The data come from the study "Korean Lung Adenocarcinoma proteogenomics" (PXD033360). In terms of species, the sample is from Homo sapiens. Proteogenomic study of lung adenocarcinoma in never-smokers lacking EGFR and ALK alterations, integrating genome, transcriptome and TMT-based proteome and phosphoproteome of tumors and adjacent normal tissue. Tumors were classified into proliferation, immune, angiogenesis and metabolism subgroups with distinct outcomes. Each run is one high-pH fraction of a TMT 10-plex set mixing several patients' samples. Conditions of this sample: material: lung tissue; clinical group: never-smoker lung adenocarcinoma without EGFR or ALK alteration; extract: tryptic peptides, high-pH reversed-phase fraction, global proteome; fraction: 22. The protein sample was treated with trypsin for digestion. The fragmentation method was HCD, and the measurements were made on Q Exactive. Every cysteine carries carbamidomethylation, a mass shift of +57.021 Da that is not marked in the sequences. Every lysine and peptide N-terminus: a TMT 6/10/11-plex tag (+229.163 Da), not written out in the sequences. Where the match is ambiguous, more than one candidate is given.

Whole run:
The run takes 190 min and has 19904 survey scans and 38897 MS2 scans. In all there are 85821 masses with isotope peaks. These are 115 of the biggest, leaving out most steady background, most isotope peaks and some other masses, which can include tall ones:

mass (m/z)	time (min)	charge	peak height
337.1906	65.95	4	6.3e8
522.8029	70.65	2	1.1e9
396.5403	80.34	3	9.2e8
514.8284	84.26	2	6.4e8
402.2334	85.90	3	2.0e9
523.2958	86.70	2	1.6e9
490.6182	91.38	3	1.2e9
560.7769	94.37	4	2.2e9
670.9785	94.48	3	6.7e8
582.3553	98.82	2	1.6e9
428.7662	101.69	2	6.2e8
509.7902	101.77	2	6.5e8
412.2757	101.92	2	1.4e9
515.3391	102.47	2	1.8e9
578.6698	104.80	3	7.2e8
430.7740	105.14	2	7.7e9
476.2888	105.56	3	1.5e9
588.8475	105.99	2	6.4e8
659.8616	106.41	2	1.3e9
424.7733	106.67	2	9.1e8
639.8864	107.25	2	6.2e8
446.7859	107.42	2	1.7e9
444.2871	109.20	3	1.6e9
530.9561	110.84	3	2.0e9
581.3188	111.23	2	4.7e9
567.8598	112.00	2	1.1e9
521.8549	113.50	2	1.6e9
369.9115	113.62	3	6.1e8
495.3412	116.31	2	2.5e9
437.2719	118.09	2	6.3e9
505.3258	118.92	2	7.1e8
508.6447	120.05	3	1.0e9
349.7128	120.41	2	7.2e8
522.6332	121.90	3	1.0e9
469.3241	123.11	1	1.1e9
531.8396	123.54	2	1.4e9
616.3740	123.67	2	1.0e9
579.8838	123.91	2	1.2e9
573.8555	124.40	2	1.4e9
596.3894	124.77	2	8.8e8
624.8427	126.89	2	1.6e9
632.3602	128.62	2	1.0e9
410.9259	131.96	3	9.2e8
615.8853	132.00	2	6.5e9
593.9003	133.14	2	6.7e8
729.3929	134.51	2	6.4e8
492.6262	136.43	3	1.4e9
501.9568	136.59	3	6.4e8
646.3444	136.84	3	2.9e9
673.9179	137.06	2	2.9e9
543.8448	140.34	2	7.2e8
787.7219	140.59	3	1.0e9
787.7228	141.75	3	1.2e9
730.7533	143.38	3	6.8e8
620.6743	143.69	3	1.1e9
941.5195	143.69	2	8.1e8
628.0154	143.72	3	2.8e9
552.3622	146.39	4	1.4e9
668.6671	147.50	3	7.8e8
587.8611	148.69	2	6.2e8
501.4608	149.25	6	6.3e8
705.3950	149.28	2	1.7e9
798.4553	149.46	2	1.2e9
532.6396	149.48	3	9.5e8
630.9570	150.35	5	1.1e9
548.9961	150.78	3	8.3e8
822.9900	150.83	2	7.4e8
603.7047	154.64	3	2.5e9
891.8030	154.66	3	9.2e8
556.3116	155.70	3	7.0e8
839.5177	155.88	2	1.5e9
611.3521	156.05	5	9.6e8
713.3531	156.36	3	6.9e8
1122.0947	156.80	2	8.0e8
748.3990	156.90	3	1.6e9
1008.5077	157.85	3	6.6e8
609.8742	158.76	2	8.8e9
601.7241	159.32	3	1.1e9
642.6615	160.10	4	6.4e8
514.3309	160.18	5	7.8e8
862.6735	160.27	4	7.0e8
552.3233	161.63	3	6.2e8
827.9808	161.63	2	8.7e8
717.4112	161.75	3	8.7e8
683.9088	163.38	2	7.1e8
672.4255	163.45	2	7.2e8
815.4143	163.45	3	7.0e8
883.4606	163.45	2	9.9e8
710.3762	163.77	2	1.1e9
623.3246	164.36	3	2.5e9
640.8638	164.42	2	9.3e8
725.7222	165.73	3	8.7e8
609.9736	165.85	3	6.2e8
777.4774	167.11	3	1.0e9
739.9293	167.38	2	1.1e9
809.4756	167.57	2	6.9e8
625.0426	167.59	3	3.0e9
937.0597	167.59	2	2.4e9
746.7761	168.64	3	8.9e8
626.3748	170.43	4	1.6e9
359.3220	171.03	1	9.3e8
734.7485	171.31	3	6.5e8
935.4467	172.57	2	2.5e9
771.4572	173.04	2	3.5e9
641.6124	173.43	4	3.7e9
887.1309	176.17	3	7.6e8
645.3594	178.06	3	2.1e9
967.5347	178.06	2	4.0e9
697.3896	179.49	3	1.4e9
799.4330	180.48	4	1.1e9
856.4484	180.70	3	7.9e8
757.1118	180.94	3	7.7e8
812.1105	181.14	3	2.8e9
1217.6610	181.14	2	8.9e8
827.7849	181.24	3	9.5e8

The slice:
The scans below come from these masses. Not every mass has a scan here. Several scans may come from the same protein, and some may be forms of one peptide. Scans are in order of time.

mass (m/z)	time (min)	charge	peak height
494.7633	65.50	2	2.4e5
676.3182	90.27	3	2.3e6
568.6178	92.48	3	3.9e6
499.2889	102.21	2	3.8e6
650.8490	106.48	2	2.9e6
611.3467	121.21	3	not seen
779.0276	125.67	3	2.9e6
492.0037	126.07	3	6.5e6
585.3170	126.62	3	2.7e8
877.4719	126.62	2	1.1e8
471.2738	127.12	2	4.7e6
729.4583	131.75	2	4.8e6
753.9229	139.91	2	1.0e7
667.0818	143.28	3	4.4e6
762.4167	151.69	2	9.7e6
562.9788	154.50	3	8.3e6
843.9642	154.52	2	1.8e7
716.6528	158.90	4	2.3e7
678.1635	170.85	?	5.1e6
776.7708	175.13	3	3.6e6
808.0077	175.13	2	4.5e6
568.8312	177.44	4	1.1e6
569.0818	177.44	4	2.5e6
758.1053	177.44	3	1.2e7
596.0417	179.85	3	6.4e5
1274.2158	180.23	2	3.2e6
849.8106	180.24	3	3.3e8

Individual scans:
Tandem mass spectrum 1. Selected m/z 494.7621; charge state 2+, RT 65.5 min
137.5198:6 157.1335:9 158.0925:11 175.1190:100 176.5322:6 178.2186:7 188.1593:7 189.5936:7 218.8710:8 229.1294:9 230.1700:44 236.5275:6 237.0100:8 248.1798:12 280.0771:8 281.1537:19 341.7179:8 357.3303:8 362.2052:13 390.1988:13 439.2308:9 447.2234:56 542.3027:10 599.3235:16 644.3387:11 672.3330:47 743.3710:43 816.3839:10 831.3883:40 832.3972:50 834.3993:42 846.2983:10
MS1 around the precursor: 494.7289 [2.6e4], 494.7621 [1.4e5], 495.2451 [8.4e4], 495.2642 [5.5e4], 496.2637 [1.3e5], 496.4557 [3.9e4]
Fragment assignments: 175.1190 y1 +R, 542.3027 y5, 599.3235 y6 +G, 390.1988 b1 +C, 447.2234 b2 +G, 672.3330 b4 +PQ, 743.3710 b5 +A, 158.0925 y1-NH3, 229.1294 y2-NH3, 362.2052 a1, 644.3387 a4, 230.1700 cleaved tag
Peptide call: CGPQAAR - 0.98

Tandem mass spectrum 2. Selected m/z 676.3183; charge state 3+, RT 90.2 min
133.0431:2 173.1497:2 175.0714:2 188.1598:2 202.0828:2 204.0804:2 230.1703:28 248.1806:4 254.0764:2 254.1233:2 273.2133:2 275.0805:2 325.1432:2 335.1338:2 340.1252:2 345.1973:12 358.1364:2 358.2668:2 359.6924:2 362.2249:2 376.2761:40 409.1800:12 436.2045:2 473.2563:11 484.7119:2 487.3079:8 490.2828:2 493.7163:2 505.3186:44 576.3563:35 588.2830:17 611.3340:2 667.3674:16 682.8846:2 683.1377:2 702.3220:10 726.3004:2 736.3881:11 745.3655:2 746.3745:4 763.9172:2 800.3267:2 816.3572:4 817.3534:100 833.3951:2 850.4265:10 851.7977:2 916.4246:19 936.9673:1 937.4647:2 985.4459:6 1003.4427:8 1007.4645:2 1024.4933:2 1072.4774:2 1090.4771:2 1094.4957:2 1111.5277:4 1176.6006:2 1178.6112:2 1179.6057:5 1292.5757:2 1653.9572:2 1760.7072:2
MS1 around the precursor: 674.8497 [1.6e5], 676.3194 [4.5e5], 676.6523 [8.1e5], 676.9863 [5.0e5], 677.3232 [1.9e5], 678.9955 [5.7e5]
Fragment assignments: 376.2761 y1 +K, 505.3186 y2 +E, 576.3563 y3 +A, 736.3881 y4 +C, 850.4265 y5 +N, 937.4647 y6 +S, 1024.4933 y7 +S, 1111.5277 y8 +S, 345.1973 b1 +D, 473.2563 b2 +Q, 588.2830 b3 +D, 702.3220 b4 +N, 817.3534 b5 +D, 916.4246 b6 +V, 1090.4771 b8 +SS, 358.2668 y1-H2O, 487.3079 y2-H2O, 359.6924 y4-H2O^2, 833.3951 y5-NH3, 1007.4645 y7-NH3, 1094.4957 y8-NH3, 800.3267 b5-NH3, 985.4459 b7-H2O, 1072.4774 b8-H2O, 175.0714 internal-SS, 202.0828 internal-SN, 275.0805 internal-NC, 358.1364 internal-QDN, 133.0431 imm C(cam), 230.1703 cleaved tag
Peptide call: DQDNDVSSSNCAEK - 0.99

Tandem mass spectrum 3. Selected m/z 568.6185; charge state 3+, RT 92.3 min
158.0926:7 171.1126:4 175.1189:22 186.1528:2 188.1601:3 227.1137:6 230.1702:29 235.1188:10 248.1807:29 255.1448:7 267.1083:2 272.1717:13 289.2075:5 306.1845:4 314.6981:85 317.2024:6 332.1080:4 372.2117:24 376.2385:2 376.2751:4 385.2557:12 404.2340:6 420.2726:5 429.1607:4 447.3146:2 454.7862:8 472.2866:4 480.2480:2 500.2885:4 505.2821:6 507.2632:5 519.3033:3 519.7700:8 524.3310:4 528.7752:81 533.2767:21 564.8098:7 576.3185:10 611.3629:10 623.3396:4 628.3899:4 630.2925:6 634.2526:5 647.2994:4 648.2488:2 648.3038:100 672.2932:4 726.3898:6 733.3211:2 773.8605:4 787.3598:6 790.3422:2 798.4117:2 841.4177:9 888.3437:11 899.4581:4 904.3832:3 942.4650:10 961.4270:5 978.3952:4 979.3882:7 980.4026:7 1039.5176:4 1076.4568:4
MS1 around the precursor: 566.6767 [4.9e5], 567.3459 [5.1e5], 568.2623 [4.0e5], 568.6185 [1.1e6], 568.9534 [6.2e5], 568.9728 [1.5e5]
Fragment assignments: 175.1189 y1 +R, 272.1717 y2 +P, 385.2557 y3 +L, 628.3899 y5 +SR, 314.6981 y5^2, 372.2117 y6^2 +D, 480.2480 y8^2 +TD, 528.7752 y9^2 +P, 317.2024 b1 +S, 404.2340 b2 +S, 533.2767 b3 +E, 648.3038 b4 +D, 961.4270 b7 +PTD, 1076.4568 b8 +D, 158.0926 y1-NH3, 255.1448 y2-NH3, 524.3310 y4-NH3, 611.3629 y5-NH3, 306.1845 y5-NH3^2, 726.3898 y6-NH3, 841.4177 y7-NH3, 942.4650 y8-NH3, 1039.5176 y9-NH3, 519.7700 y9-H2O^2, 630.2925 b4-H2O, 289.2075 a1, 376.2385 a2, 505.2821 a3, 332.1080 internal-SED, 429.1607 internal-SEDP, 672.2932 internal-PTDDSR, 230.1702 cleaved tag
Peptide call: SSEDPTDDSRLPR - 0.99

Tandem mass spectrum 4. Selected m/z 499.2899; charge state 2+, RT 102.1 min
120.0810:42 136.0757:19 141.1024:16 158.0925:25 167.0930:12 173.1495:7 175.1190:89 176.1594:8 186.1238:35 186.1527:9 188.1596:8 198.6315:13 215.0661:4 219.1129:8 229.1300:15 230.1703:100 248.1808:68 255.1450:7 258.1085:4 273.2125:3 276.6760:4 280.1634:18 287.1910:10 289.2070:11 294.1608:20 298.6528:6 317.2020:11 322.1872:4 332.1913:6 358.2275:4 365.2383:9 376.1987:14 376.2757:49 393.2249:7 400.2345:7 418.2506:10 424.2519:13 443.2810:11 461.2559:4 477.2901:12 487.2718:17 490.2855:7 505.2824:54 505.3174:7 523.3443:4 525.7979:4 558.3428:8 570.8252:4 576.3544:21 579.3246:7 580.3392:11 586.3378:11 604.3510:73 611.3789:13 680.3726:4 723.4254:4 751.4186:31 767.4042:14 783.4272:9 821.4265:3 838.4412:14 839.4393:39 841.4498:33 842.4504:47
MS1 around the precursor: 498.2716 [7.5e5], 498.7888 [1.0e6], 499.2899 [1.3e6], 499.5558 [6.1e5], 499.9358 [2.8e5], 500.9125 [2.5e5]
Fragment assignments: 175.1190 y1 +R, 393.2249 y3 +FA, 579.3246 y5 +SV, 680.3726 y6 +T, 317.2020 b1 +S, 418.2506 b2 +T, 505.2824 b3 +S, 604.3510 b4 +V, 751.4186 b5 +F, 158.0925 y1-NH3, 229.1300 y2-NH3, 376.1987 y3-NH3, 487.2718 b3-H2O, 586.3378 b4-H2O, 289.2070 a1, 477.2901 a3, 576.3544 a4, 723.4254 a5, 120.0810 imm F, 230.1703 cleaved tag
Peptide call: STSVFAR with an M+1 precursor - 0.99

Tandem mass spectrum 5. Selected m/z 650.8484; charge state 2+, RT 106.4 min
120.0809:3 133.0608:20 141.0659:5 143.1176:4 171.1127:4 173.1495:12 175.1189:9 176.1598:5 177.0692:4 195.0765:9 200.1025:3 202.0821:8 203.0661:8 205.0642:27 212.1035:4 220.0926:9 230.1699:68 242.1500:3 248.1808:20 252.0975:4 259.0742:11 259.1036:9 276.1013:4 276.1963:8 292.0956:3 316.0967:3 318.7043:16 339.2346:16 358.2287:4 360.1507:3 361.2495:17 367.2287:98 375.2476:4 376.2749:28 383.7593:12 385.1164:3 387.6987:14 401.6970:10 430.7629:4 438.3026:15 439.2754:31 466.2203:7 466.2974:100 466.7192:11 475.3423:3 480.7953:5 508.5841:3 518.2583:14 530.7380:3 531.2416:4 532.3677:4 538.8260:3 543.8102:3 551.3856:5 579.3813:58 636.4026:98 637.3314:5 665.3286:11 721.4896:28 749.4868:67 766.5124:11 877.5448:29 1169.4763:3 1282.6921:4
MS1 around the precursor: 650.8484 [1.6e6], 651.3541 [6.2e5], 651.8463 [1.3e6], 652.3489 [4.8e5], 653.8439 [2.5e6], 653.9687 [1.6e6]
Fragment assignments: 133.0608 y1 +N, 220.0926 y2 +S, 367.2287 b1 +H, 466.2974 b2 +V, 579.3813 b3 +I, 636.4026 b4 +G, 749.4868 b5 +L, 375.2476 b5^2, 877.5448 b6 +Q, 439.2754 b6^2, 202.0821 y2-H2O, 203.0661 y2-NH3, 259.1036 y3-H2O, 360.1507 y4-CH4SO, 430.7629 b6-NH3^2, 339.2346 a1, 438.3026 a2, 551.3856 a3, 721.4896 a5, 143.1176 internal-IG-CO, 171.1127 internal-IG, 177.0692 internal-M[Oxidation]G-CO, 205.0642 internal-M[Oxidation]G, 242.1500 internal-LQ, 276.1013 internal-QM[Oxidation], 292.0956 internal-M[Oxidation]GS, 230.1699 cleaved tag
Peptide call: HVIGLQM[Oxidation]GSN - 0.99

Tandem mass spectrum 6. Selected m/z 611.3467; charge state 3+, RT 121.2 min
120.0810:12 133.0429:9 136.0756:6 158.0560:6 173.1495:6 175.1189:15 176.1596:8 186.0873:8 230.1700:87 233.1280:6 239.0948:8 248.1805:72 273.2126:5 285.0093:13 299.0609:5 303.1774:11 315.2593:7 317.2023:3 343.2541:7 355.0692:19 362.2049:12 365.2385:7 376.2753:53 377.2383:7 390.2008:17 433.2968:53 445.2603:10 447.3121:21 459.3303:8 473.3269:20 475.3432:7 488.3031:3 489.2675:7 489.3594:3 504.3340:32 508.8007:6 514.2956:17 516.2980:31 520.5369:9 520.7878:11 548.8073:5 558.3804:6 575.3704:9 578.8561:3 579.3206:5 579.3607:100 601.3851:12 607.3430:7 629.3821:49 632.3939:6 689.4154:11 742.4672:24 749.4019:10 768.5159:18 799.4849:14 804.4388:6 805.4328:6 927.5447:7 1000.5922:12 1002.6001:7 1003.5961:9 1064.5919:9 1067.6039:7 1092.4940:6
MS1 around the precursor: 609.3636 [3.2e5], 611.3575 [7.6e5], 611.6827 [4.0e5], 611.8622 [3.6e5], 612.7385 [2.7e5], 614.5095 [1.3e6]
Fragment assignments: 376.2753 y1 +K, 433.2968 y2 +G, 504.3340 y3 +A, 575.3704 y4 +A, 632.3939 y5 +G, 689.4154 y6 +G, 804.4388 y7 +D, 317.2023 b1 +S, 445.2603 b2 +Q, 516.2980 b3 +A, 629.3821 b4 +L, 742.4672 b5 +L, 799.4849 b6 +G, 927.5447 b7 +Q, 488.3031 a3, 601.3851 a4, 186.0873 internal-GGA, 230.1700 cleaved tag
Peptide call: SQALLGQTDGGAAGK - 0.99

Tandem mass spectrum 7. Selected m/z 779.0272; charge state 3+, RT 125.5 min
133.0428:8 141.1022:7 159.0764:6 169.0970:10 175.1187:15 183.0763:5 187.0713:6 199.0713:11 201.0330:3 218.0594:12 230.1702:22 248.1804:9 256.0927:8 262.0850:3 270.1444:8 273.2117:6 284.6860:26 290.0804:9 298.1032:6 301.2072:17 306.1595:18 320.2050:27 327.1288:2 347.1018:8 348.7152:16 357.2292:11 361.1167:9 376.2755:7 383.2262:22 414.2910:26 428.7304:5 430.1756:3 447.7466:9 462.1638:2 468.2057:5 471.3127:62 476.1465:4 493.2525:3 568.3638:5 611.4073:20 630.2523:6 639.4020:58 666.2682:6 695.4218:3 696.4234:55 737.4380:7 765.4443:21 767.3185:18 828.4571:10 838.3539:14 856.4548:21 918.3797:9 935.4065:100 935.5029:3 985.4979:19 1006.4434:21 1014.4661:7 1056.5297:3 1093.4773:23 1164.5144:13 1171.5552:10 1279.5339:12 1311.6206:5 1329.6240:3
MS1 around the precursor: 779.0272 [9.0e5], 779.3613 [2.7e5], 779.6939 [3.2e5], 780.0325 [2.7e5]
Fragment assignments: 175.1187 y1 +R, 306.1595 y2 +M, 666.2682 y5 +CAE, 767.3185 y6 +T, 838.3539 y7 +A, 935.4065 y8 +P, 468.2057 y8^2, 1006.4434 y9 +A, 1093.4773 y10 +S, 1164.5144 y11 +A, 1279.5339 y12 +D, 301.2072 b1 +A, 414.2910 b2 +L, 471.3127 b3 +G, 568.3638 b4 +P, 639.4020 b5 +A, 696.4234 b6 +G, 856.4548 b7 +C, 985.4979 b8 +E, 1056.5297 b9 +A, 1171.5552 b10 +D, 1329.6240 b12 +AS, 918.3797 y8-NH3, 1311.6206 b12-H2O, 273.2117 a1, 611.4073 a5, 828.4571 a7, 141.1022 internal-PA-CO, 159.0764 internal-AS, 169.0970 internal-PA, 187.0713 internal-AD, 218.0594 internal-GC, 262.0850 internal-TC, 270.1444 internal-PAT, 290.0804 internal-CE, 347.1018 internal-GCE, 361.1167 internal-CEA, 430.1756 internal-PATC, 462.1638 internal-TCAE, 476.1465 internal-CEAD, 630.2523 internal-PATCAE, 133.0428 imm C(cam), 230.1702 cleaved tag
Peptide call: ALGPAGCEADASAPATCAEMR - 0.99

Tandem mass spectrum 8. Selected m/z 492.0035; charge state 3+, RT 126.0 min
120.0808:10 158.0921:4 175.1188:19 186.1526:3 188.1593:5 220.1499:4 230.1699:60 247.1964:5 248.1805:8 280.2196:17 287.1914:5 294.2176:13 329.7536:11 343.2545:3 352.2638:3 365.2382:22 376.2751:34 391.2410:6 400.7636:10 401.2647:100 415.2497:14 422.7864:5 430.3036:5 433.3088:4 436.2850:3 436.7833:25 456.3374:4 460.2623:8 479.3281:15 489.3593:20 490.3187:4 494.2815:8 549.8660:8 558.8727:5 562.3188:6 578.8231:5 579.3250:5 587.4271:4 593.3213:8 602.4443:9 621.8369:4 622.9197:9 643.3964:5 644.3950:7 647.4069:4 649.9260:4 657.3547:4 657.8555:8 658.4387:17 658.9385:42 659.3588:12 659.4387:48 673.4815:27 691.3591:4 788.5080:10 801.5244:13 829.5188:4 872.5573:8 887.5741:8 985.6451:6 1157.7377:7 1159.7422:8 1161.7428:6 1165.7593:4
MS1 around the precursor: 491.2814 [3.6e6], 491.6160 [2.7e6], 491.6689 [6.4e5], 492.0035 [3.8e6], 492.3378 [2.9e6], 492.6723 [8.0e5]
Fragment assignments: 376.2751 y1 +K, 489.3593 y2 +L, 602.4443 y3 +L, 673.4815 y4 +A, 788.5080 y5 +D, 887.5741 y6 +V, 587.4271 b1 +K, 294.2176 b1^2, 801.5244 b3 +VD, 401.2647 b3^2, 872.5573 b4 +A, 436.7833 b4^2, 985.6451 b5 +L, 549.8660 b6^2 +L, 230.1699 cleaved tag
Peptide call: KVDALLK - 0.99

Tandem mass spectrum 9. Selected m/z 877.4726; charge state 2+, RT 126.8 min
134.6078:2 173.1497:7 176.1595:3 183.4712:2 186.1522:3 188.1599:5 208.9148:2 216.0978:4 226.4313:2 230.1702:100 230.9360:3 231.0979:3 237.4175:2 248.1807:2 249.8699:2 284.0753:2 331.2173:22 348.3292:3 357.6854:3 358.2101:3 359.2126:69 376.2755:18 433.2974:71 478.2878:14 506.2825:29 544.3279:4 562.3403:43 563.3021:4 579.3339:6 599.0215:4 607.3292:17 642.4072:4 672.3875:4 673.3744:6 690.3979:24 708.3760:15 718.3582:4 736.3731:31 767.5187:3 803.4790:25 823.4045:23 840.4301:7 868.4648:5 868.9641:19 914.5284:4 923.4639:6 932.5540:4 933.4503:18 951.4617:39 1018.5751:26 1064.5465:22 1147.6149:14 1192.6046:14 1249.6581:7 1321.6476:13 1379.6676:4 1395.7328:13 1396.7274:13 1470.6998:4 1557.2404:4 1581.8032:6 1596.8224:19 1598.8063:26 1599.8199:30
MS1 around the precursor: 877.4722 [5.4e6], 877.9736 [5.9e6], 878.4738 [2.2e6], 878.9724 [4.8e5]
Fragment assignments: 376.2755 y1 +K, 433.2974 y2 +G, 562.3403 y3 +E, 690.3979 y4 +Q, 803.4790 y5 +L, 1018.5751 y7 +SQ, 1147.6149 y8 +E, 1395.7328 y10 +FT, 359.2126 b1 +E, 506.2825 b2 +F, 607.3292 b3 +T, 736.3731 b4 +E, 823.4045 b5 +S, 951.4617 b6 +Q, 1064.5465 b7 +L, 1192.6046 b8 +Q, 1321.6476 b9 +E, 544.3279 y3-H2O, 672.3875 y4-H2O, 673.3744 y4-NH3, 718.3582 b4-H2O, 933.4503 b6-H2O, 331.2173 a1, 478.2878 a2, 579.3339 a3, 708.3760 a4, 923.4639 a6, 868.4648 prec-H2O^2, 868.9641 prec-NH3^2, 216.0978 internal-SQ, 231.0979 internal-TE, 230.1702 cleaved tag, 1396.7274 y10+i
Peptide call: EFTESQLQEGK - 0.99

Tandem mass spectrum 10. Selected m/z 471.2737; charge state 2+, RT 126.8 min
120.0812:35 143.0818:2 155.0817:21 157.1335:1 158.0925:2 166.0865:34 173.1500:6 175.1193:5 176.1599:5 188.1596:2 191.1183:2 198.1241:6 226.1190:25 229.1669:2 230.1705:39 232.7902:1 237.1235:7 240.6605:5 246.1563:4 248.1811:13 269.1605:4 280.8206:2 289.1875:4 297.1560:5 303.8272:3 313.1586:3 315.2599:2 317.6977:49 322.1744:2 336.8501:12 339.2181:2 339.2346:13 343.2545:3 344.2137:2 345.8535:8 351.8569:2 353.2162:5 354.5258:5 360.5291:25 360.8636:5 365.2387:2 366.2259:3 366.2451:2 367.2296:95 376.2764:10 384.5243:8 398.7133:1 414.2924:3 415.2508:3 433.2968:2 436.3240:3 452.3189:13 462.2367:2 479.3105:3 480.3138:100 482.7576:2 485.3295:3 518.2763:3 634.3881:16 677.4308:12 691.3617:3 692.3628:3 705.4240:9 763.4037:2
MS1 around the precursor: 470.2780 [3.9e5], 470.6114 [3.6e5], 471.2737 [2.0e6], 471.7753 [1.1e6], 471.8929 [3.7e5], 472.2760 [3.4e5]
Fragment assignments: 166.0865 y1 +F, 237.1235 y2 +A, 462.2367 y5 +PGA, 367.2296 b1 +H, 480.3138 b2 +I, 634.3881 b4 +PG, 317.6977 b4^2, 705.4240 b5 +A, 353.2162 b5^2, 344.2137 b5-H2O^2, 339.2346 a1, 452.3189 a2, 677.4308 a5, 143.0818 internal-AA, 155.0817 internal-PG, 226.1190 internal-PGA, 297.1560 internal-PGAA, 120.0812 imm F, 230.1705 cleaved tag
Peptide call: HIPGAAF - 0.85

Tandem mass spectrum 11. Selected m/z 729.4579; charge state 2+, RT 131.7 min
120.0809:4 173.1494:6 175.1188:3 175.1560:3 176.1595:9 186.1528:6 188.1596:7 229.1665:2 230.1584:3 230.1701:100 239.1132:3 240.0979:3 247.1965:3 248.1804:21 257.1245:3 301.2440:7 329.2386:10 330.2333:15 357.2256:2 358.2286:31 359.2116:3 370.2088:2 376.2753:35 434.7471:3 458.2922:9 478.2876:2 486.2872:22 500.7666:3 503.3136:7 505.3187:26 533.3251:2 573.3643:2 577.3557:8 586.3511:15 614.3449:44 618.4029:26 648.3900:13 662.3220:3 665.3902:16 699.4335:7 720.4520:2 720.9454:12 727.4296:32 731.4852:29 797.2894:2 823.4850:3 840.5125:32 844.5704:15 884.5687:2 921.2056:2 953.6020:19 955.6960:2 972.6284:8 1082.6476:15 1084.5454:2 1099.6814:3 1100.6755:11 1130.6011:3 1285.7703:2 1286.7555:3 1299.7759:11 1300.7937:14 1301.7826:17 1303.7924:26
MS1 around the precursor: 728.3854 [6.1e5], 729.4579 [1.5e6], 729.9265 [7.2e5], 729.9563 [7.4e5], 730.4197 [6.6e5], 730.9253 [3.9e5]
Fragment assignments: 376.2753 y1 +K, 505.3187 y2 +E, 618.4029 y3 +L, 731.4852 y4 +L, 844.5704 y5 +I, 972.6284 y6 +Q, 358.2286 b1 +Q, 486.2872 b2 +Q, 614.3449 b3 +Q, 727.4296 b4 +I, 840.5125 b5 +L, 953.6020 b6 +L, 1082.6476 b7 +E, 823.4850 b5-NH3, 330.2333 a1, 458.2922 a2, 586.3511 a3, 699.4335 a4, 720.4520 prec-H2O^2, 720.9454 prec-NH3^2, 257.1245 internal-QQ, 370.2088 internal-QQI, 230.1701 cleaved tag
Peptide call: QQQILLEK - 0.99

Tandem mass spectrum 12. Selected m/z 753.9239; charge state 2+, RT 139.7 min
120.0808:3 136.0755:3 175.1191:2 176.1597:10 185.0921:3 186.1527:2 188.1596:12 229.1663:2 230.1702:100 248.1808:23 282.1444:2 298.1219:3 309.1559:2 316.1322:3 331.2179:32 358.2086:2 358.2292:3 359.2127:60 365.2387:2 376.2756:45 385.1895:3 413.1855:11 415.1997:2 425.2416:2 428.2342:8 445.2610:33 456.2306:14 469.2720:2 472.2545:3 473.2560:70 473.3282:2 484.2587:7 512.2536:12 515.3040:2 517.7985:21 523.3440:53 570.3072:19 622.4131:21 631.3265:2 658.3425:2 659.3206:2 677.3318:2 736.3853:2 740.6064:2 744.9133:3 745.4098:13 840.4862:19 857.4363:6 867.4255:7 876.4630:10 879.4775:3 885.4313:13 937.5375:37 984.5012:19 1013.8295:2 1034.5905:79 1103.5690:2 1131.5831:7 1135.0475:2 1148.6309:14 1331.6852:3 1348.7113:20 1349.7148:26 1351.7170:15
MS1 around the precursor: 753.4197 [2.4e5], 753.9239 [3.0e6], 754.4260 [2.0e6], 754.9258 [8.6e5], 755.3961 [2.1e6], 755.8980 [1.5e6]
Fragment assignments: 376.2756 y1 +K, 523.3440 y2 +F, 622.4131 y3 +V, 840.4862 y5 +SM, 937.5375 y6 +P, 469.2720 y6^2, 1034.5905 y7 +P, 517.7985 y7^2, 1148.6309 y8 +N, 359.2127 b1 +E, 473.2560 b2 +N, 570.3072 b3 +P, 885.4313 b6 +PSM, 984.5012 b7 +V, 456.2306 b2-NH3, 736.3853 b5-H2O, 867.4255 b6-H2O, 331.2179 a1, 445.2610 a2, 857.4363 a6, 744.9133 prec-H2O^2, 745.4098 prec-NH3^2, 185.0921 internal-PS, 282.1444 internal-PPS, 298.1219 internal-PSM-H2O, 309.1559 internal-NPP, 316.1322 internal-PSM, 413.1855 internal-PPSM, 415.1997 internal-PSMV, 512.2536 internal-PPSMV, 659.3206 internal-PPSMVF, 120.0808 imm F, 230.1702 cleaved tag
Peptide call: ENPPSMVFK - 0.99

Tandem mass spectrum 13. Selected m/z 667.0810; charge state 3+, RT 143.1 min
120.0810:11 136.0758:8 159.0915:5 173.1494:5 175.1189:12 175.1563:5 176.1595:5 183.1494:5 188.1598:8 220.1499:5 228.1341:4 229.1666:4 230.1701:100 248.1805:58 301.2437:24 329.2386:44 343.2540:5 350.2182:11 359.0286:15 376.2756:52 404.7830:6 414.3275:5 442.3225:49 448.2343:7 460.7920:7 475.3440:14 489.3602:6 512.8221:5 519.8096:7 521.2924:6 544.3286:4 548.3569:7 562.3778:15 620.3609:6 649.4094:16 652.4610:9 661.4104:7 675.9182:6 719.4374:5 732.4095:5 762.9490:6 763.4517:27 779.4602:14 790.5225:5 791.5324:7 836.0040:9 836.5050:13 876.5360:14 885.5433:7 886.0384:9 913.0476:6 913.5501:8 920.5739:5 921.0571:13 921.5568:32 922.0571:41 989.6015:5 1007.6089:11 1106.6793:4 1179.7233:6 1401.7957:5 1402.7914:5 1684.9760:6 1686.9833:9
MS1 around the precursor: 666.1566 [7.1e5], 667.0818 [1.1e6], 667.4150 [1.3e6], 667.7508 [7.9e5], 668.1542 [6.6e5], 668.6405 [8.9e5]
Fragment assignments: 376.2756 y1 +K, 475.3440 y2 +V, 562.3778 y3 +S, 649.4094 y4 +S, 763.4517 y5 +N, 876.5360 y6 +L, 779.4602 y12^2, 836.0040 y13^2 +I, 329.2386 b1 +V, 442.3225 b2 +I, 652.4610 b4 +PL, 404.7830 b5^2 +R, 512.8221 b7^2 +ES, 675.9182 b10^2 +VLN, 719.4374 b11^2 +S, 762.9490 b12^2 +S, 791.5324 b5-NH3, 920.5739 b6-NH3, 460.7920 b6-NH3^2, 1007.6089 b7-NH3, 1106.6793 b8-NH3, 301.2437 a1, 414.3275 a2, 661.4104 prec-NH3^3, 228.1341 internal-LN, 230.1701 cleaved tag, 836.5050 y13^2+i
Peptide call: VIPLRESVLNSSVK - 0.99

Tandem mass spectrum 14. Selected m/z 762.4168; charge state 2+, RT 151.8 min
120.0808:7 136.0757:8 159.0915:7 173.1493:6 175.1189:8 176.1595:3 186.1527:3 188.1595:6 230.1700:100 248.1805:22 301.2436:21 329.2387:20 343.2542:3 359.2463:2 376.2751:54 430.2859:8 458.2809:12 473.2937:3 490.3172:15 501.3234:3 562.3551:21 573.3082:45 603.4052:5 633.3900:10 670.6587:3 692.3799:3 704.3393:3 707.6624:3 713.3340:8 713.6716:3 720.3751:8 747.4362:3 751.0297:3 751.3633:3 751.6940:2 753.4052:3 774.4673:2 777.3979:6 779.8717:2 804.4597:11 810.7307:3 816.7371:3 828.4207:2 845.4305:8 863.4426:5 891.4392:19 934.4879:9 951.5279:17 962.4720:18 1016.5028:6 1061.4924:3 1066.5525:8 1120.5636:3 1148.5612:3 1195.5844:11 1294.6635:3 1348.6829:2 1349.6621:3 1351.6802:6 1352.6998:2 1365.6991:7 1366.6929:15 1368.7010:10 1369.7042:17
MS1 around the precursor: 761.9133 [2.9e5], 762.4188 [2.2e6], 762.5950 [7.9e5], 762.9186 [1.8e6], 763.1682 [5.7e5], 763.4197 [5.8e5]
Fragment assignments: 376.2751 y1 +K, 562.3551 y2 +W, 633.3900 y3 +A, 747.4362 y4 +N, 804.4597 y5 +G, 951.5279 y6 +F, 1066.5525 y7 +D, 1195.5844 y8 +E, 329.2387 b1 +V, 458.2809 b2 +E, 573.3082 b3 +D, 720.3751 b4 +F, 777.3979 b5 +G, 891.4392 b6 +N, 962.4720 b7 +A, 1148.5612 b8 +W, 359.2463 y1-NH3, 934.4879 y6-NH3, 301.2436 a1, 430.2859 a2, 692.3799 a4, 863.4426 a6, 1120.5636 a8, 753.4052 prec-H2O^2, 120.0808 imm F, 159.0915 imm W, 230.1700 cleaved tag
Peptide call: VEDFGNAWK - 0.99

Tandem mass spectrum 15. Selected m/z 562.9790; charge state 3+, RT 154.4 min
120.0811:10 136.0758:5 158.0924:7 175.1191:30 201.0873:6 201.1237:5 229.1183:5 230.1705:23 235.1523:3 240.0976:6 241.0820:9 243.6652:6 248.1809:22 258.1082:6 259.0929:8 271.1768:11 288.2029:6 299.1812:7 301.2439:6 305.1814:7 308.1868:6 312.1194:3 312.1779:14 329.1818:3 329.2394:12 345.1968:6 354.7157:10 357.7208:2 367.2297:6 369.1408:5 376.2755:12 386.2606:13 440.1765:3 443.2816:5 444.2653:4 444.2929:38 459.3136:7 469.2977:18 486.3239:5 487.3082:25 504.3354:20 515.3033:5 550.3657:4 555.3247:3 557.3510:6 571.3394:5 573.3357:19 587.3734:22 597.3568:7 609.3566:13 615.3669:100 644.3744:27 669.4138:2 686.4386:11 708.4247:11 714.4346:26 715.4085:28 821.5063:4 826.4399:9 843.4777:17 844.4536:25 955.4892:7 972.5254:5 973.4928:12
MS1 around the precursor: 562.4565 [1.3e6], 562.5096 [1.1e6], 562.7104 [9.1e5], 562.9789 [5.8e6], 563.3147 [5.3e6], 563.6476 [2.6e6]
Fragment assignments: 175.1191 y1 +R, 288.2029 y2 +L, 444.2929 y4 +GV, 573.3357 y5 +E, 644.3744 y6 +A, 715.4085 y7 +A, 844.4536 y8 +E, 973.4928 y9 +E, 329.2394 b1 +V, 386.2606 b2 +G, 487.3082 b3 +T, 615.3669 b4 +Q, 714.4346 b5 +V, 843.4777 b6 +E, 972.5254 b7 +E, 158.0924 y1-NH3, 271.1768 y2-NH3, 555.3247 y5-H2O, 469.2977 b3-H2O, 597.3568 b4-H2O, 955.4892 b7-NH3, 301.2439 a1, 459.3136 a3, 587.3734 a4, 686.4386 a5, 201.0873 internal-EA, 201.1237 internal-VE-CO, 229.1183 internal-VE, 240.0976 internal-AEG-H2O, 241.0820 internal-EE-H2O, 258.1082 internal-AEG, 259.0929 internal-EE, 329.1818 internal-TQV, 230.1705 cleaved tag
Peptide call: VGTQVEEAAEGVLR - 0.99

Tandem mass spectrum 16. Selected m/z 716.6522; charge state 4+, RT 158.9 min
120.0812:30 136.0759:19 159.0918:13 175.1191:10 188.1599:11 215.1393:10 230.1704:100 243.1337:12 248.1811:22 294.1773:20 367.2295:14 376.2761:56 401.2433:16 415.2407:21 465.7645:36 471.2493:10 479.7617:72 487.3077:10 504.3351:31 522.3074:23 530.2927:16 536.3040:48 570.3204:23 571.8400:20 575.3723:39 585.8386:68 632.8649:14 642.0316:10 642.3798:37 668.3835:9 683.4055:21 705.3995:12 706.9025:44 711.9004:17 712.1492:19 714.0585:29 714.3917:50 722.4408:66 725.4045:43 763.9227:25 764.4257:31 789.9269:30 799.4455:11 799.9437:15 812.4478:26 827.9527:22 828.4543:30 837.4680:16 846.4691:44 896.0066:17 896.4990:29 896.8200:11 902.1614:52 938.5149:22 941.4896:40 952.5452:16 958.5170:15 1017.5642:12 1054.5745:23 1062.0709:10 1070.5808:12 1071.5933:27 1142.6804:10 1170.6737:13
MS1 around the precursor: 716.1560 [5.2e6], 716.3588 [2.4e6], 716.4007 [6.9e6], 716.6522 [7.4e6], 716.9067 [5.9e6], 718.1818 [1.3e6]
Fragment assignments: 376.2761 y1 +K, 504.3351 y2 +Q, 575.3723 y3 +A, 722.4408 y4 +F, 837.4680 y5 +D, 938.5149 y6 +T, 632.8649 y9^2 +GLR, 668.3835 y10^2 +A, 725.4045 y11^2 +N, 789.9269 y12^2 +E, 846.4691 y13^2 +L, 896.0066 y14^2 +V, 952.5452 y15^2 +L, 294.1773 b3^2 +SNR, 415.2407 b5^2 +LE, 958.5170 b6 +E, 479.7617 b6^2, 1071.5933 b7 +L, 536.3040 b7^2, 1170.6737 b8 +V, 585.8386 b8^2, 642.3798 b9^2 +L, 706.9025 b10^2 +E, 763.9227 b11^2 +N, 799.4455 b12^2 +A, 827.9527 b13^2 +G, 642.0316 b15^3 +LR, 1070.5808 b17^2 +TD, 714.0585 b17^3, 487.3077 y2-NH3, 570.3204 b3-NH3, 683.4055 b4-NH3, 812.4478 b5-NH3, 941.4896 b6-NH3, 471.2493 b6-NH3^2, 1054.5745 b7-NH3, 1062.0709 b17-NH3^2, 1142.6804 a8, 711.9004 prec-NH3^4, 215.1393 internal-LE-CO, 243.1337 internal-LE, 120.0812 imm F, 230.1704 cleaved tag, 712.1492 prec-NH3^4+i, 714.3917 b17^3+i, 764.4257 b11^2+i, 799.9437 b12^2+i, 828.4543 b13^2+i
Peptide call: SNRLEELVLENAGLRTDFAQK with an M+2 precursor - 0.99

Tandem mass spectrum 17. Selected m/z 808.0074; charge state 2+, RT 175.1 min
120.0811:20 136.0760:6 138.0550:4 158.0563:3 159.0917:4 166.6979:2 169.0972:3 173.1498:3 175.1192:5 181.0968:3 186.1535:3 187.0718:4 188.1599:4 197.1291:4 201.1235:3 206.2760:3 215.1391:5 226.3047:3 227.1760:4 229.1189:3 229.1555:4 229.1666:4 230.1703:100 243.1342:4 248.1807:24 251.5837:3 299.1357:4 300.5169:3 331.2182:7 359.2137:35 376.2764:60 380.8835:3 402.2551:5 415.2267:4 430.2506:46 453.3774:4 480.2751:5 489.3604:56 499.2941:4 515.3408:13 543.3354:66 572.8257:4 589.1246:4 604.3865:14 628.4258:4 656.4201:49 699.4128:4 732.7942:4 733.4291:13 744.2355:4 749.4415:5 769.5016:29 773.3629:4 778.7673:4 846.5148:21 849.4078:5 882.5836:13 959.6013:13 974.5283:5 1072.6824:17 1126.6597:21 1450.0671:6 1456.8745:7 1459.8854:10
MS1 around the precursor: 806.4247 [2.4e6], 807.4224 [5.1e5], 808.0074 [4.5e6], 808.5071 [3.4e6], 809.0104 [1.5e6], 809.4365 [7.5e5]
Fragment assignments: 376.2764 y1 +K, 489.3604 y2 +I, 604.3865 y3 +D, 733.4291 y4 +E, 846.5148 y5 +L, 959.6013 y6 +L, 1072.6824 y7 +L, 359.2137 b1 +E, 430.2506 b2 +A, 543.3354 b3 +L, 656.4201 b4 +L, 769.5016 b5 +L, 882.5836 b6 +L, 1126.6597 b8 +ED, 331.2182 a1, 402.2551 a2, 515.3408 a3, 628.4258 a4, 201.1235 internal-DI-CO, 215.1391 internal-LE-CO, 227.1760 internal-LL, 229.1189 internal-DI, 243.1342 internal-LE, 230.1703 cleaved tag
Peptide call: EALLLLEDIK - 0.99

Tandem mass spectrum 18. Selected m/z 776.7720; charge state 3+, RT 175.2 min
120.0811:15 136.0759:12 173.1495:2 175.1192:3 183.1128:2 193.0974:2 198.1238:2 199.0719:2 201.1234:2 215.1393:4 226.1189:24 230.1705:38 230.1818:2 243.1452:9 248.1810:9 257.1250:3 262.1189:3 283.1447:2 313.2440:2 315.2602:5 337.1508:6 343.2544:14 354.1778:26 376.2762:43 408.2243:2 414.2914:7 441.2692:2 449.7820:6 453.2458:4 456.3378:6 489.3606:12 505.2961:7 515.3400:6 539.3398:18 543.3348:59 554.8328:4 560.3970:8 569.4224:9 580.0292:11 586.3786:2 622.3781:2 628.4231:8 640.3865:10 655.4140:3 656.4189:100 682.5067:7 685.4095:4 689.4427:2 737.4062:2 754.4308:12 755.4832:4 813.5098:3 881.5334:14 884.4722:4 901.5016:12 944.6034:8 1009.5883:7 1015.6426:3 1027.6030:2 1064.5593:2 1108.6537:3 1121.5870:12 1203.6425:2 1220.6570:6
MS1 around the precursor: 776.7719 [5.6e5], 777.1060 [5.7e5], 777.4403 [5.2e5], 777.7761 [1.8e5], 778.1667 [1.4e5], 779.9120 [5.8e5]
Fragment assignments: 376.2762 y1 +K, 539.3398 y2 +Y, 640.3865 y3 +T, 754.4308 y4 +N, 901.5016 y5 +F, 1064.5593 y6 +Y, 1121.5870 y7 +G, 1220.6570 y8 +V, 343.2544 b1 +L, 414.2914 b2 +A, 543.3348 b3 +E, 656.4189 b4 +I, 881.5334 b6 +PQ, 1009.5883 b7 +Q, 1108.6537 b8 +V, 622.3781 y3-H2O, 737.4062 y4-NH3, 884.4722 y5-NH3, 315.2602 a1, 515.3400 a3, 628.4231 a4, 198.1238 internal-PQ-CO, 226.1189 internal-PQ, 257.1250 internal-QQ, 262.1189 internal-FN, 354.1778 internal-PQQ, 453.2458 internal-PQQV, 120.0811 imm F, 136.0759 imm Y, 230.1705 cleaved tag
Peptide call: LAEIPQQVVGYFNTYK - 0.99

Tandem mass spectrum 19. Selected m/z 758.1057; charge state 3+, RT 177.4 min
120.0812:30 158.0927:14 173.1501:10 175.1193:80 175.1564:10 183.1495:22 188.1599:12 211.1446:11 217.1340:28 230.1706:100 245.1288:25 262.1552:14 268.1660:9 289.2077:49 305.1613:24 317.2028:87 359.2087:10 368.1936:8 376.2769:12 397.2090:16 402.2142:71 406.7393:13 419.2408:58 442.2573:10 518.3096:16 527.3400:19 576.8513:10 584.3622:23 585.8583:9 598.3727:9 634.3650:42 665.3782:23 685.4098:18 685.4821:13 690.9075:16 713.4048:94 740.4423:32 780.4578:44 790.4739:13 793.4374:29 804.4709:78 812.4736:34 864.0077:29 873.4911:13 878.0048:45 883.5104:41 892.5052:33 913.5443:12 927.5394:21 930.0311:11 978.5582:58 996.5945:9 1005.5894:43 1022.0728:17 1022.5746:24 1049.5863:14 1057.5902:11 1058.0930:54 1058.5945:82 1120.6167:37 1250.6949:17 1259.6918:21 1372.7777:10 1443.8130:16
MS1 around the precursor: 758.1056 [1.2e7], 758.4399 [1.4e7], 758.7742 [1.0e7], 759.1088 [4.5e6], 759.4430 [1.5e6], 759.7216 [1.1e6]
Fragment assignments: 175.1193 y1 +R, 419.2408 y3 +PF, 518.3096 y4 +V, 665.3782 y5 +F, 793.4374 y6 +Q, 892.5052 y7 +V, 1005.5894 y8 +I, 1120.6167 y9 +D, 780.4578 y13^2, 873.4911 y15^2 +GE, 930.0311 y16^2 +L, 978.5582 y17^2 +P, 317.2028 b1 +S, 527.3400 b3 +PL, 584.3622 b4 +G, 713.4048 b5 +E, 812.4736 b6 +V, 883.5104 b7 +A, 996.5945 b8 +I, 576.8513 b9^2 +R, 634.3650 b10^2 +D, 690.9075 b11^2 +I, 740.4423 b12^2 +V, 804.4709 b13^2 +Q, 878.0048 b14^2 +F, 927.5394 b15^2 +V, 158.0927 y1-NH3, 305.1613 y2-NH3, 402.2142 y3-NH3, 1259.6918 y10-NH3, 1372.7777 y11-NH3, 1443.8130 y12-NH3, 1250.6949 b10-NH3, 289.2077 a1, 685.4098 a5, 183.1495 internal-PL-CO, 211.1446 internal-PL, 217.1340 internal-PF-CO, 245.1288 internal-PF, 268.1660 internal-PLG, 397.2090 internal-PLGE, 120.0812 imm F, 230.1706 cleaved tag
Peptide call: SPLGEVAIRDIVQFVPFR - 0.99

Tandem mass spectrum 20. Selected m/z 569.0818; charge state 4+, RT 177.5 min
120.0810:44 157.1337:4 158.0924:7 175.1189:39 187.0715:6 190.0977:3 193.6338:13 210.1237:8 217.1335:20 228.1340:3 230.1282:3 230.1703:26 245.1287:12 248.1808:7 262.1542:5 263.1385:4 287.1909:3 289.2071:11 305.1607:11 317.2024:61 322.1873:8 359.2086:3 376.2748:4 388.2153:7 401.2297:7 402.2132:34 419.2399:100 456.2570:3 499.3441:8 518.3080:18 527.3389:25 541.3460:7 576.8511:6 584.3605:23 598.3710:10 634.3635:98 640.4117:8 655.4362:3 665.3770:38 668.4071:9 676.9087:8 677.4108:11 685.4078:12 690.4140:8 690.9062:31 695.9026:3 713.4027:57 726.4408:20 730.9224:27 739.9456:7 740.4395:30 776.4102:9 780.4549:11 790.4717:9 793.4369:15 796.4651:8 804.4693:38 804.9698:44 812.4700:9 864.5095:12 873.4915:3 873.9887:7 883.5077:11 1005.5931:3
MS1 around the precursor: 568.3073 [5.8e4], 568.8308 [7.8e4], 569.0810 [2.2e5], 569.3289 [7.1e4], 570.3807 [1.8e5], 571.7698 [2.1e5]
Fragment assignments: 175.1189 y1 +R, 322.1873 y2 +F, 419.2399 y3 +P, 210.1237 y3^2, 518.3080 y4 +V, 665.3770 y5 +F, 793.4369 y6 +Q, 1005.5931 y8 +IV, 730.9224 y12^2, 780.4549 y13^2 +V, 873.4915 y15^2 +GE, 317.2024 b1 +S, 527.3389 b3 +PL, 584.3605 b4 +G, 713.4027 b5 +E, 812.4700 b6 +V, 883.5077 b7 +A, 576.8511 b9^2 +IR, 634.3635 b10^2 +D, 690.9062 b11^2 +I, 740.4395 b12^2 +V, 804.4693 b13^2 +Q, 158.0924 y1-NH3, 305.1607 y2-NH3, 401.2297 y3-H2O, 402.2132 y3-NH3, 776.4102 y6-NH3, 289.2071 a1, 499.3441 a3, 685.4078 a5, 187.0715 internal-GE, 217.1335 internal-PF-CO, 228.1340 internal-VQ, 245.1287 internal-PF, 456.2570 internal-AIRD, 120.0810 imm F, 230.1703 cleaved tag, 804.9698 b13^2+i, 873.9887 y15^2+i
Peptide call: SPLGEVAIRDIVQFVPFR with an M+1 precursor - 0.99

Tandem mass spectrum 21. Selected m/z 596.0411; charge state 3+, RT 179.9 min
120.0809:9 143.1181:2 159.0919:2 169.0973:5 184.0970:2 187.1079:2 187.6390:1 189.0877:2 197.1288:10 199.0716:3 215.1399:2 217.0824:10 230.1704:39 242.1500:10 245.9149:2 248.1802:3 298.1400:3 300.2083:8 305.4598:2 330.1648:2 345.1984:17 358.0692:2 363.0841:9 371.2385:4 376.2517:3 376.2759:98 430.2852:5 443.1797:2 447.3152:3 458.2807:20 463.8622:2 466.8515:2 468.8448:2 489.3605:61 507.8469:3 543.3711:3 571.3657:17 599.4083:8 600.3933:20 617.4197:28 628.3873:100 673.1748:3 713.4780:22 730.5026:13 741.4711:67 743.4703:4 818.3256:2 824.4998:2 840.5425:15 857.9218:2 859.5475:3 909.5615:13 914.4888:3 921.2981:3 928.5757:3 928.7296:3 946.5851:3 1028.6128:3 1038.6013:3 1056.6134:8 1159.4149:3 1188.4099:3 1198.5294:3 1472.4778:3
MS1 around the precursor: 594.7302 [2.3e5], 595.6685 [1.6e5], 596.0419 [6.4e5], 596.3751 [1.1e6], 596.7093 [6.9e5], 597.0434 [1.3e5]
Fragment assignments: 376.2759 y1 +K, 489.3605 y2 +L, 617.4197 y3 +Q, 730.5026 y4 +L, 859.5475 y5 +E, 946.5851 y6 +S, 345.1984 b1 +D, 458.2807 b2 +L, 571.3657 b3 +L, 628.3873 b4 +G, 741.4711 b5 +I, 840.5425 b6 +V, 1056.6134 b8 +SE, 599.4083 y3-H2O, 600.3933 y3-NH3, 713.4780 y4-NH3, 928.5757 y6-H2O, 1028.6128 y7-NH3, 909.5615 b7-H2O, 1038.6013 b8-H2O, 430.2852 a2, 543.3711 a3, 169.0973 internal-VS-H2O, 187.1079 internal-VS, 189.0877 internal-SE-CO, 199.0716 internal-SE-H2O, 217.0824 internal-SE, 242.1500 internal-LQ, 330.1648 internal-SEL, 230.1704 cleaved tag
Peptide call: DLLGIVSELQLK - 0.99

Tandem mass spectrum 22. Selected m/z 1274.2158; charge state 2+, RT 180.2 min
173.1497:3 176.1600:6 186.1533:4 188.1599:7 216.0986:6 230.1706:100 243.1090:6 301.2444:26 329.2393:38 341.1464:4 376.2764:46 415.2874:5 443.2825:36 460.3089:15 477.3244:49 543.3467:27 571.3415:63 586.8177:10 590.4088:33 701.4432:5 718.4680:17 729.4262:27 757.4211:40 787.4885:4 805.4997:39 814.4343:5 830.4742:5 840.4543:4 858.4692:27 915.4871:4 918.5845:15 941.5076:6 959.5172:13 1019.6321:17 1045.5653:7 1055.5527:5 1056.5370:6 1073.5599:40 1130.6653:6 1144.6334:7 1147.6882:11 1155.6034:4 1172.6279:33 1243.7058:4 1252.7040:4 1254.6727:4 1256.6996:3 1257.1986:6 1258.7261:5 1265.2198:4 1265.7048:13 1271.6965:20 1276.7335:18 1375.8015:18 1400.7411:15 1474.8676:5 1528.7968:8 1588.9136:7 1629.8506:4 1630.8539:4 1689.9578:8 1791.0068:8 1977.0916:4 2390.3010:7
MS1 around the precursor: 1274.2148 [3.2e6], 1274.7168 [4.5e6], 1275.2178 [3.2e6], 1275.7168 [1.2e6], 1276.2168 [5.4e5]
Fragment assignments: 376.2764 y1 +K, 477.3244 y2 +T, 590.4088 y3 +L, 718.4680 y4 +Q, 805.4997 y5 +S, 918.5845 y6 +L, 1019.6321 y7 +T, 1147.6882 y8 +Q, 1276.7335 y9 +E, 1375.8015 y10 +V, 1474.8676 y11 +V, 1588.9136 y12 +N, 1689.9578 y13 +T, 1791.0068 y14 +T, 1977.0916 y15 +W, 329.2393 b1 +V, 443.2825 b2 +N, 571.3415 b3 +Q, 757.4211 b4 +W, 858.4692 b5 +T, 959.5172 b6 +T, 1073.5599 b7 +N, 1172.6279 b8 +V, 1271.6965 b9 +V, 1400.7411 b10 +E, 1528.7968 b11 +Q, 1629.8506 b12 +T, 701.4432 y4-NH3, 787.4885 y5-H2O, 1130.6653 y8-NH3, 1258.7261 y9-H2O, 729.4262 y11-NH3^2, 840.4543 b5-H2O, 941.5076 b6-H2O, 1055.5527 b7-H2O, 1056.5370 b7-NH3, 1155.6034 b8-NH3, 1254.6727 b9-NH3, 301.2444 a1, 415.2874 a2, 543.3467 a3, 830.4742 a5, 1045.5653 a7, 1144.6334 a8, 1243.7058 a9, 1265.2198 prec-H2O^2, 1265.7048 prec-NH3^2, 216.0986 internal-TN, 243.1090 internal-NQ, 230.1706 cleaved tag, 1630.8539 b12+i
Peptide call: VNQWTTNVVEQTLSQLTK - 0.99

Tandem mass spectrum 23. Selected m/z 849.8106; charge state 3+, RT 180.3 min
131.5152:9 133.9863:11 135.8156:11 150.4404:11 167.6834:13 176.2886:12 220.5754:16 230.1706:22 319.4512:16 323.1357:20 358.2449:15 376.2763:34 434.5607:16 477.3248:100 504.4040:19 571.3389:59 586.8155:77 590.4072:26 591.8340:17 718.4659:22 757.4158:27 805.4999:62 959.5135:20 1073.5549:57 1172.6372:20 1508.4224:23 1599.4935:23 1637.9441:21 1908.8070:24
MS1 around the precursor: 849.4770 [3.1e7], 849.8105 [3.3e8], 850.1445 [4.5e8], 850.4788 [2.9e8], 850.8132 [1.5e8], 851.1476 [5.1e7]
The same neutral mass as scan 22, at another charge and at about the same time. Recurring here: scan 22's b6, b7, b8, y1, y2, y3, y4 and y5.
Fragment assignments: 376.2763 y1 +K, 477.3248 y2 +T, 590.4072 y3 +L, 718.4659 y4 +Q, 805.4999 y5 +S, 571.3389 b3 +VNQ, 757.4158 b4 +W, 959.5135 b6 +TT, 1073.5549 b7 +N, 1172.6372 b8 +V, 230.1706 cleaved tag
Peptide call: VNQWTTNVVEQTLSQLTK - 0.99

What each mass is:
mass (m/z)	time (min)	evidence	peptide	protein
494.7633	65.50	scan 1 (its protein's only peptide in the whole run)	CGPQAAR	POMT2 (rests on one peptide)
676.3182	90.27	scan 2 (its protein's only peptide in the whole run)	DQDNDVSSSNCAEK	FCN1 (rests on one peptide)
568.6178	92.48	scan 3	SSEDPTDDSRLPR	OPTN
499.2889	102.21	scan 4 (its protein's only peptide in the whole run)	STSVFAR with an M+1 precursor	VWF (rests on one peptide)
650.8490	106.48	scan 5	HVIGLQM[Oxidation]GSN	TAGLN
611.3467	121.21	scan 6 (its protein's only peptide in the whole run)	SQALLGQTDGGAAGK	MYO15B (rests on one peptide)
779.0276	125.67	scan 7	ALGPAGCEADASAPATCAEMR	AGRN
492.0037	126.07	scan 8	KVDALLK	CLIP2
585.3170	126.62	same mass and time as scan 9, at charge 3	EFTESQLQEGK	TAGLN
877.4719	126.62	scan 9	EFTESQLQEGK	TAGLN
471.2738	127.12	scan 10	HIPGAAF	MPST
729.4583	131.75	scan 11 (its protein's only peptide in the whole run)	QQQILLEK	SLC4A1AP (rests on one peptide)
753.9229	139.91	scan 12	ENPPSMVFK	TAGLN
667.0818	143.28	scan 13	VIPLRESVLNSSVK	CLIP2
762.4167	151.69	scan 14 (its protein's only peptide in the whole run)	VEDFGNAWK	VWF (rests on one peptide)
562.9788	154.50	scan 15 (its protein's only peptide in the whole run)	VGTQVEEAAEGVLR	TRIM56 (rests on one peptide)
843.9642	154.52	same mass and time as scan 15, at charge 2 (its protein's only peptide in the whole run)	VGTQVEEAAEGVLR	TRIM56 (rests on one peptide)
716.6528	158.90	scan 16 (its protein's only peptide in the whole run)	SNRLEELVLENAGLRTDFAQK with an M+2 precursor	CARMIL1 (rests on one peptide)
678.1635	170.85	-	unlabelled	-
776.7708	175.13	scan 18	LAEIPQQVVGYFNTYK	CPNE3
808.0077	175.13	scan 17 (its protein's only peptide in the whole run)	EALLLLEDIK	PRORP (rests on one peptide)
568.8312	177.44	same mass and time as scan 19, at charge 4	SPLGEVAIRDIVQFVPFR	CPNE3
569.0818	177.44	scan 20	SPLGEVAIRDIVQFVPFR with an M+1 precursor	CPNE3
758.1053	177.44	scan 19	SPLGEVAIRDIVQFVPFR	CPNE3
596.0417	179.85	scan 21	DLLGIVSELQLK	OPTN
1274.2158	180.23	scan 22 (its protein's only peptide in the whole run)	VNQWTTNVVEQTLSQLTK	DYNLT1 (rests on one peptide)
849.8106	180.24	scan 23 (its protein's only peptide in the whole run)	VNQWTTNVVEQTLSQLTK	DYNLT1 (rests on one peptide)

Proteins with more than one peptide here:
- Scans 3 and 21: 2 peptides of Optineurin (OPTN, Q96CV9). These scans cover residues 121-133 and 156-167 of its 577 residues.
- Scans 4 and 14: 2 peptides of von Willebrand factor (VWF, P04275). These scans cover residues 230-236 and 546-554 of its 2813 residues.
- Scans 5, 9 and 12: 3 peptides of Transgelin (TAGLN, Q01995). These scans cover residues 81-89 and 162-182 of its 201 residues.
- Scans 8 and 13: 2 peptides of CAP-Gly domain-containing linker protein 2 (CLIP2, Q9UDT6). These scans cover residues 184-197 and 866-872 of its 1046 residues.
- Scans 18, 19 and 20: 2 peptides of Copine-3 (CPNE3, O75131). These scans cover residues 476-493 and 508-523 of its 537 residues.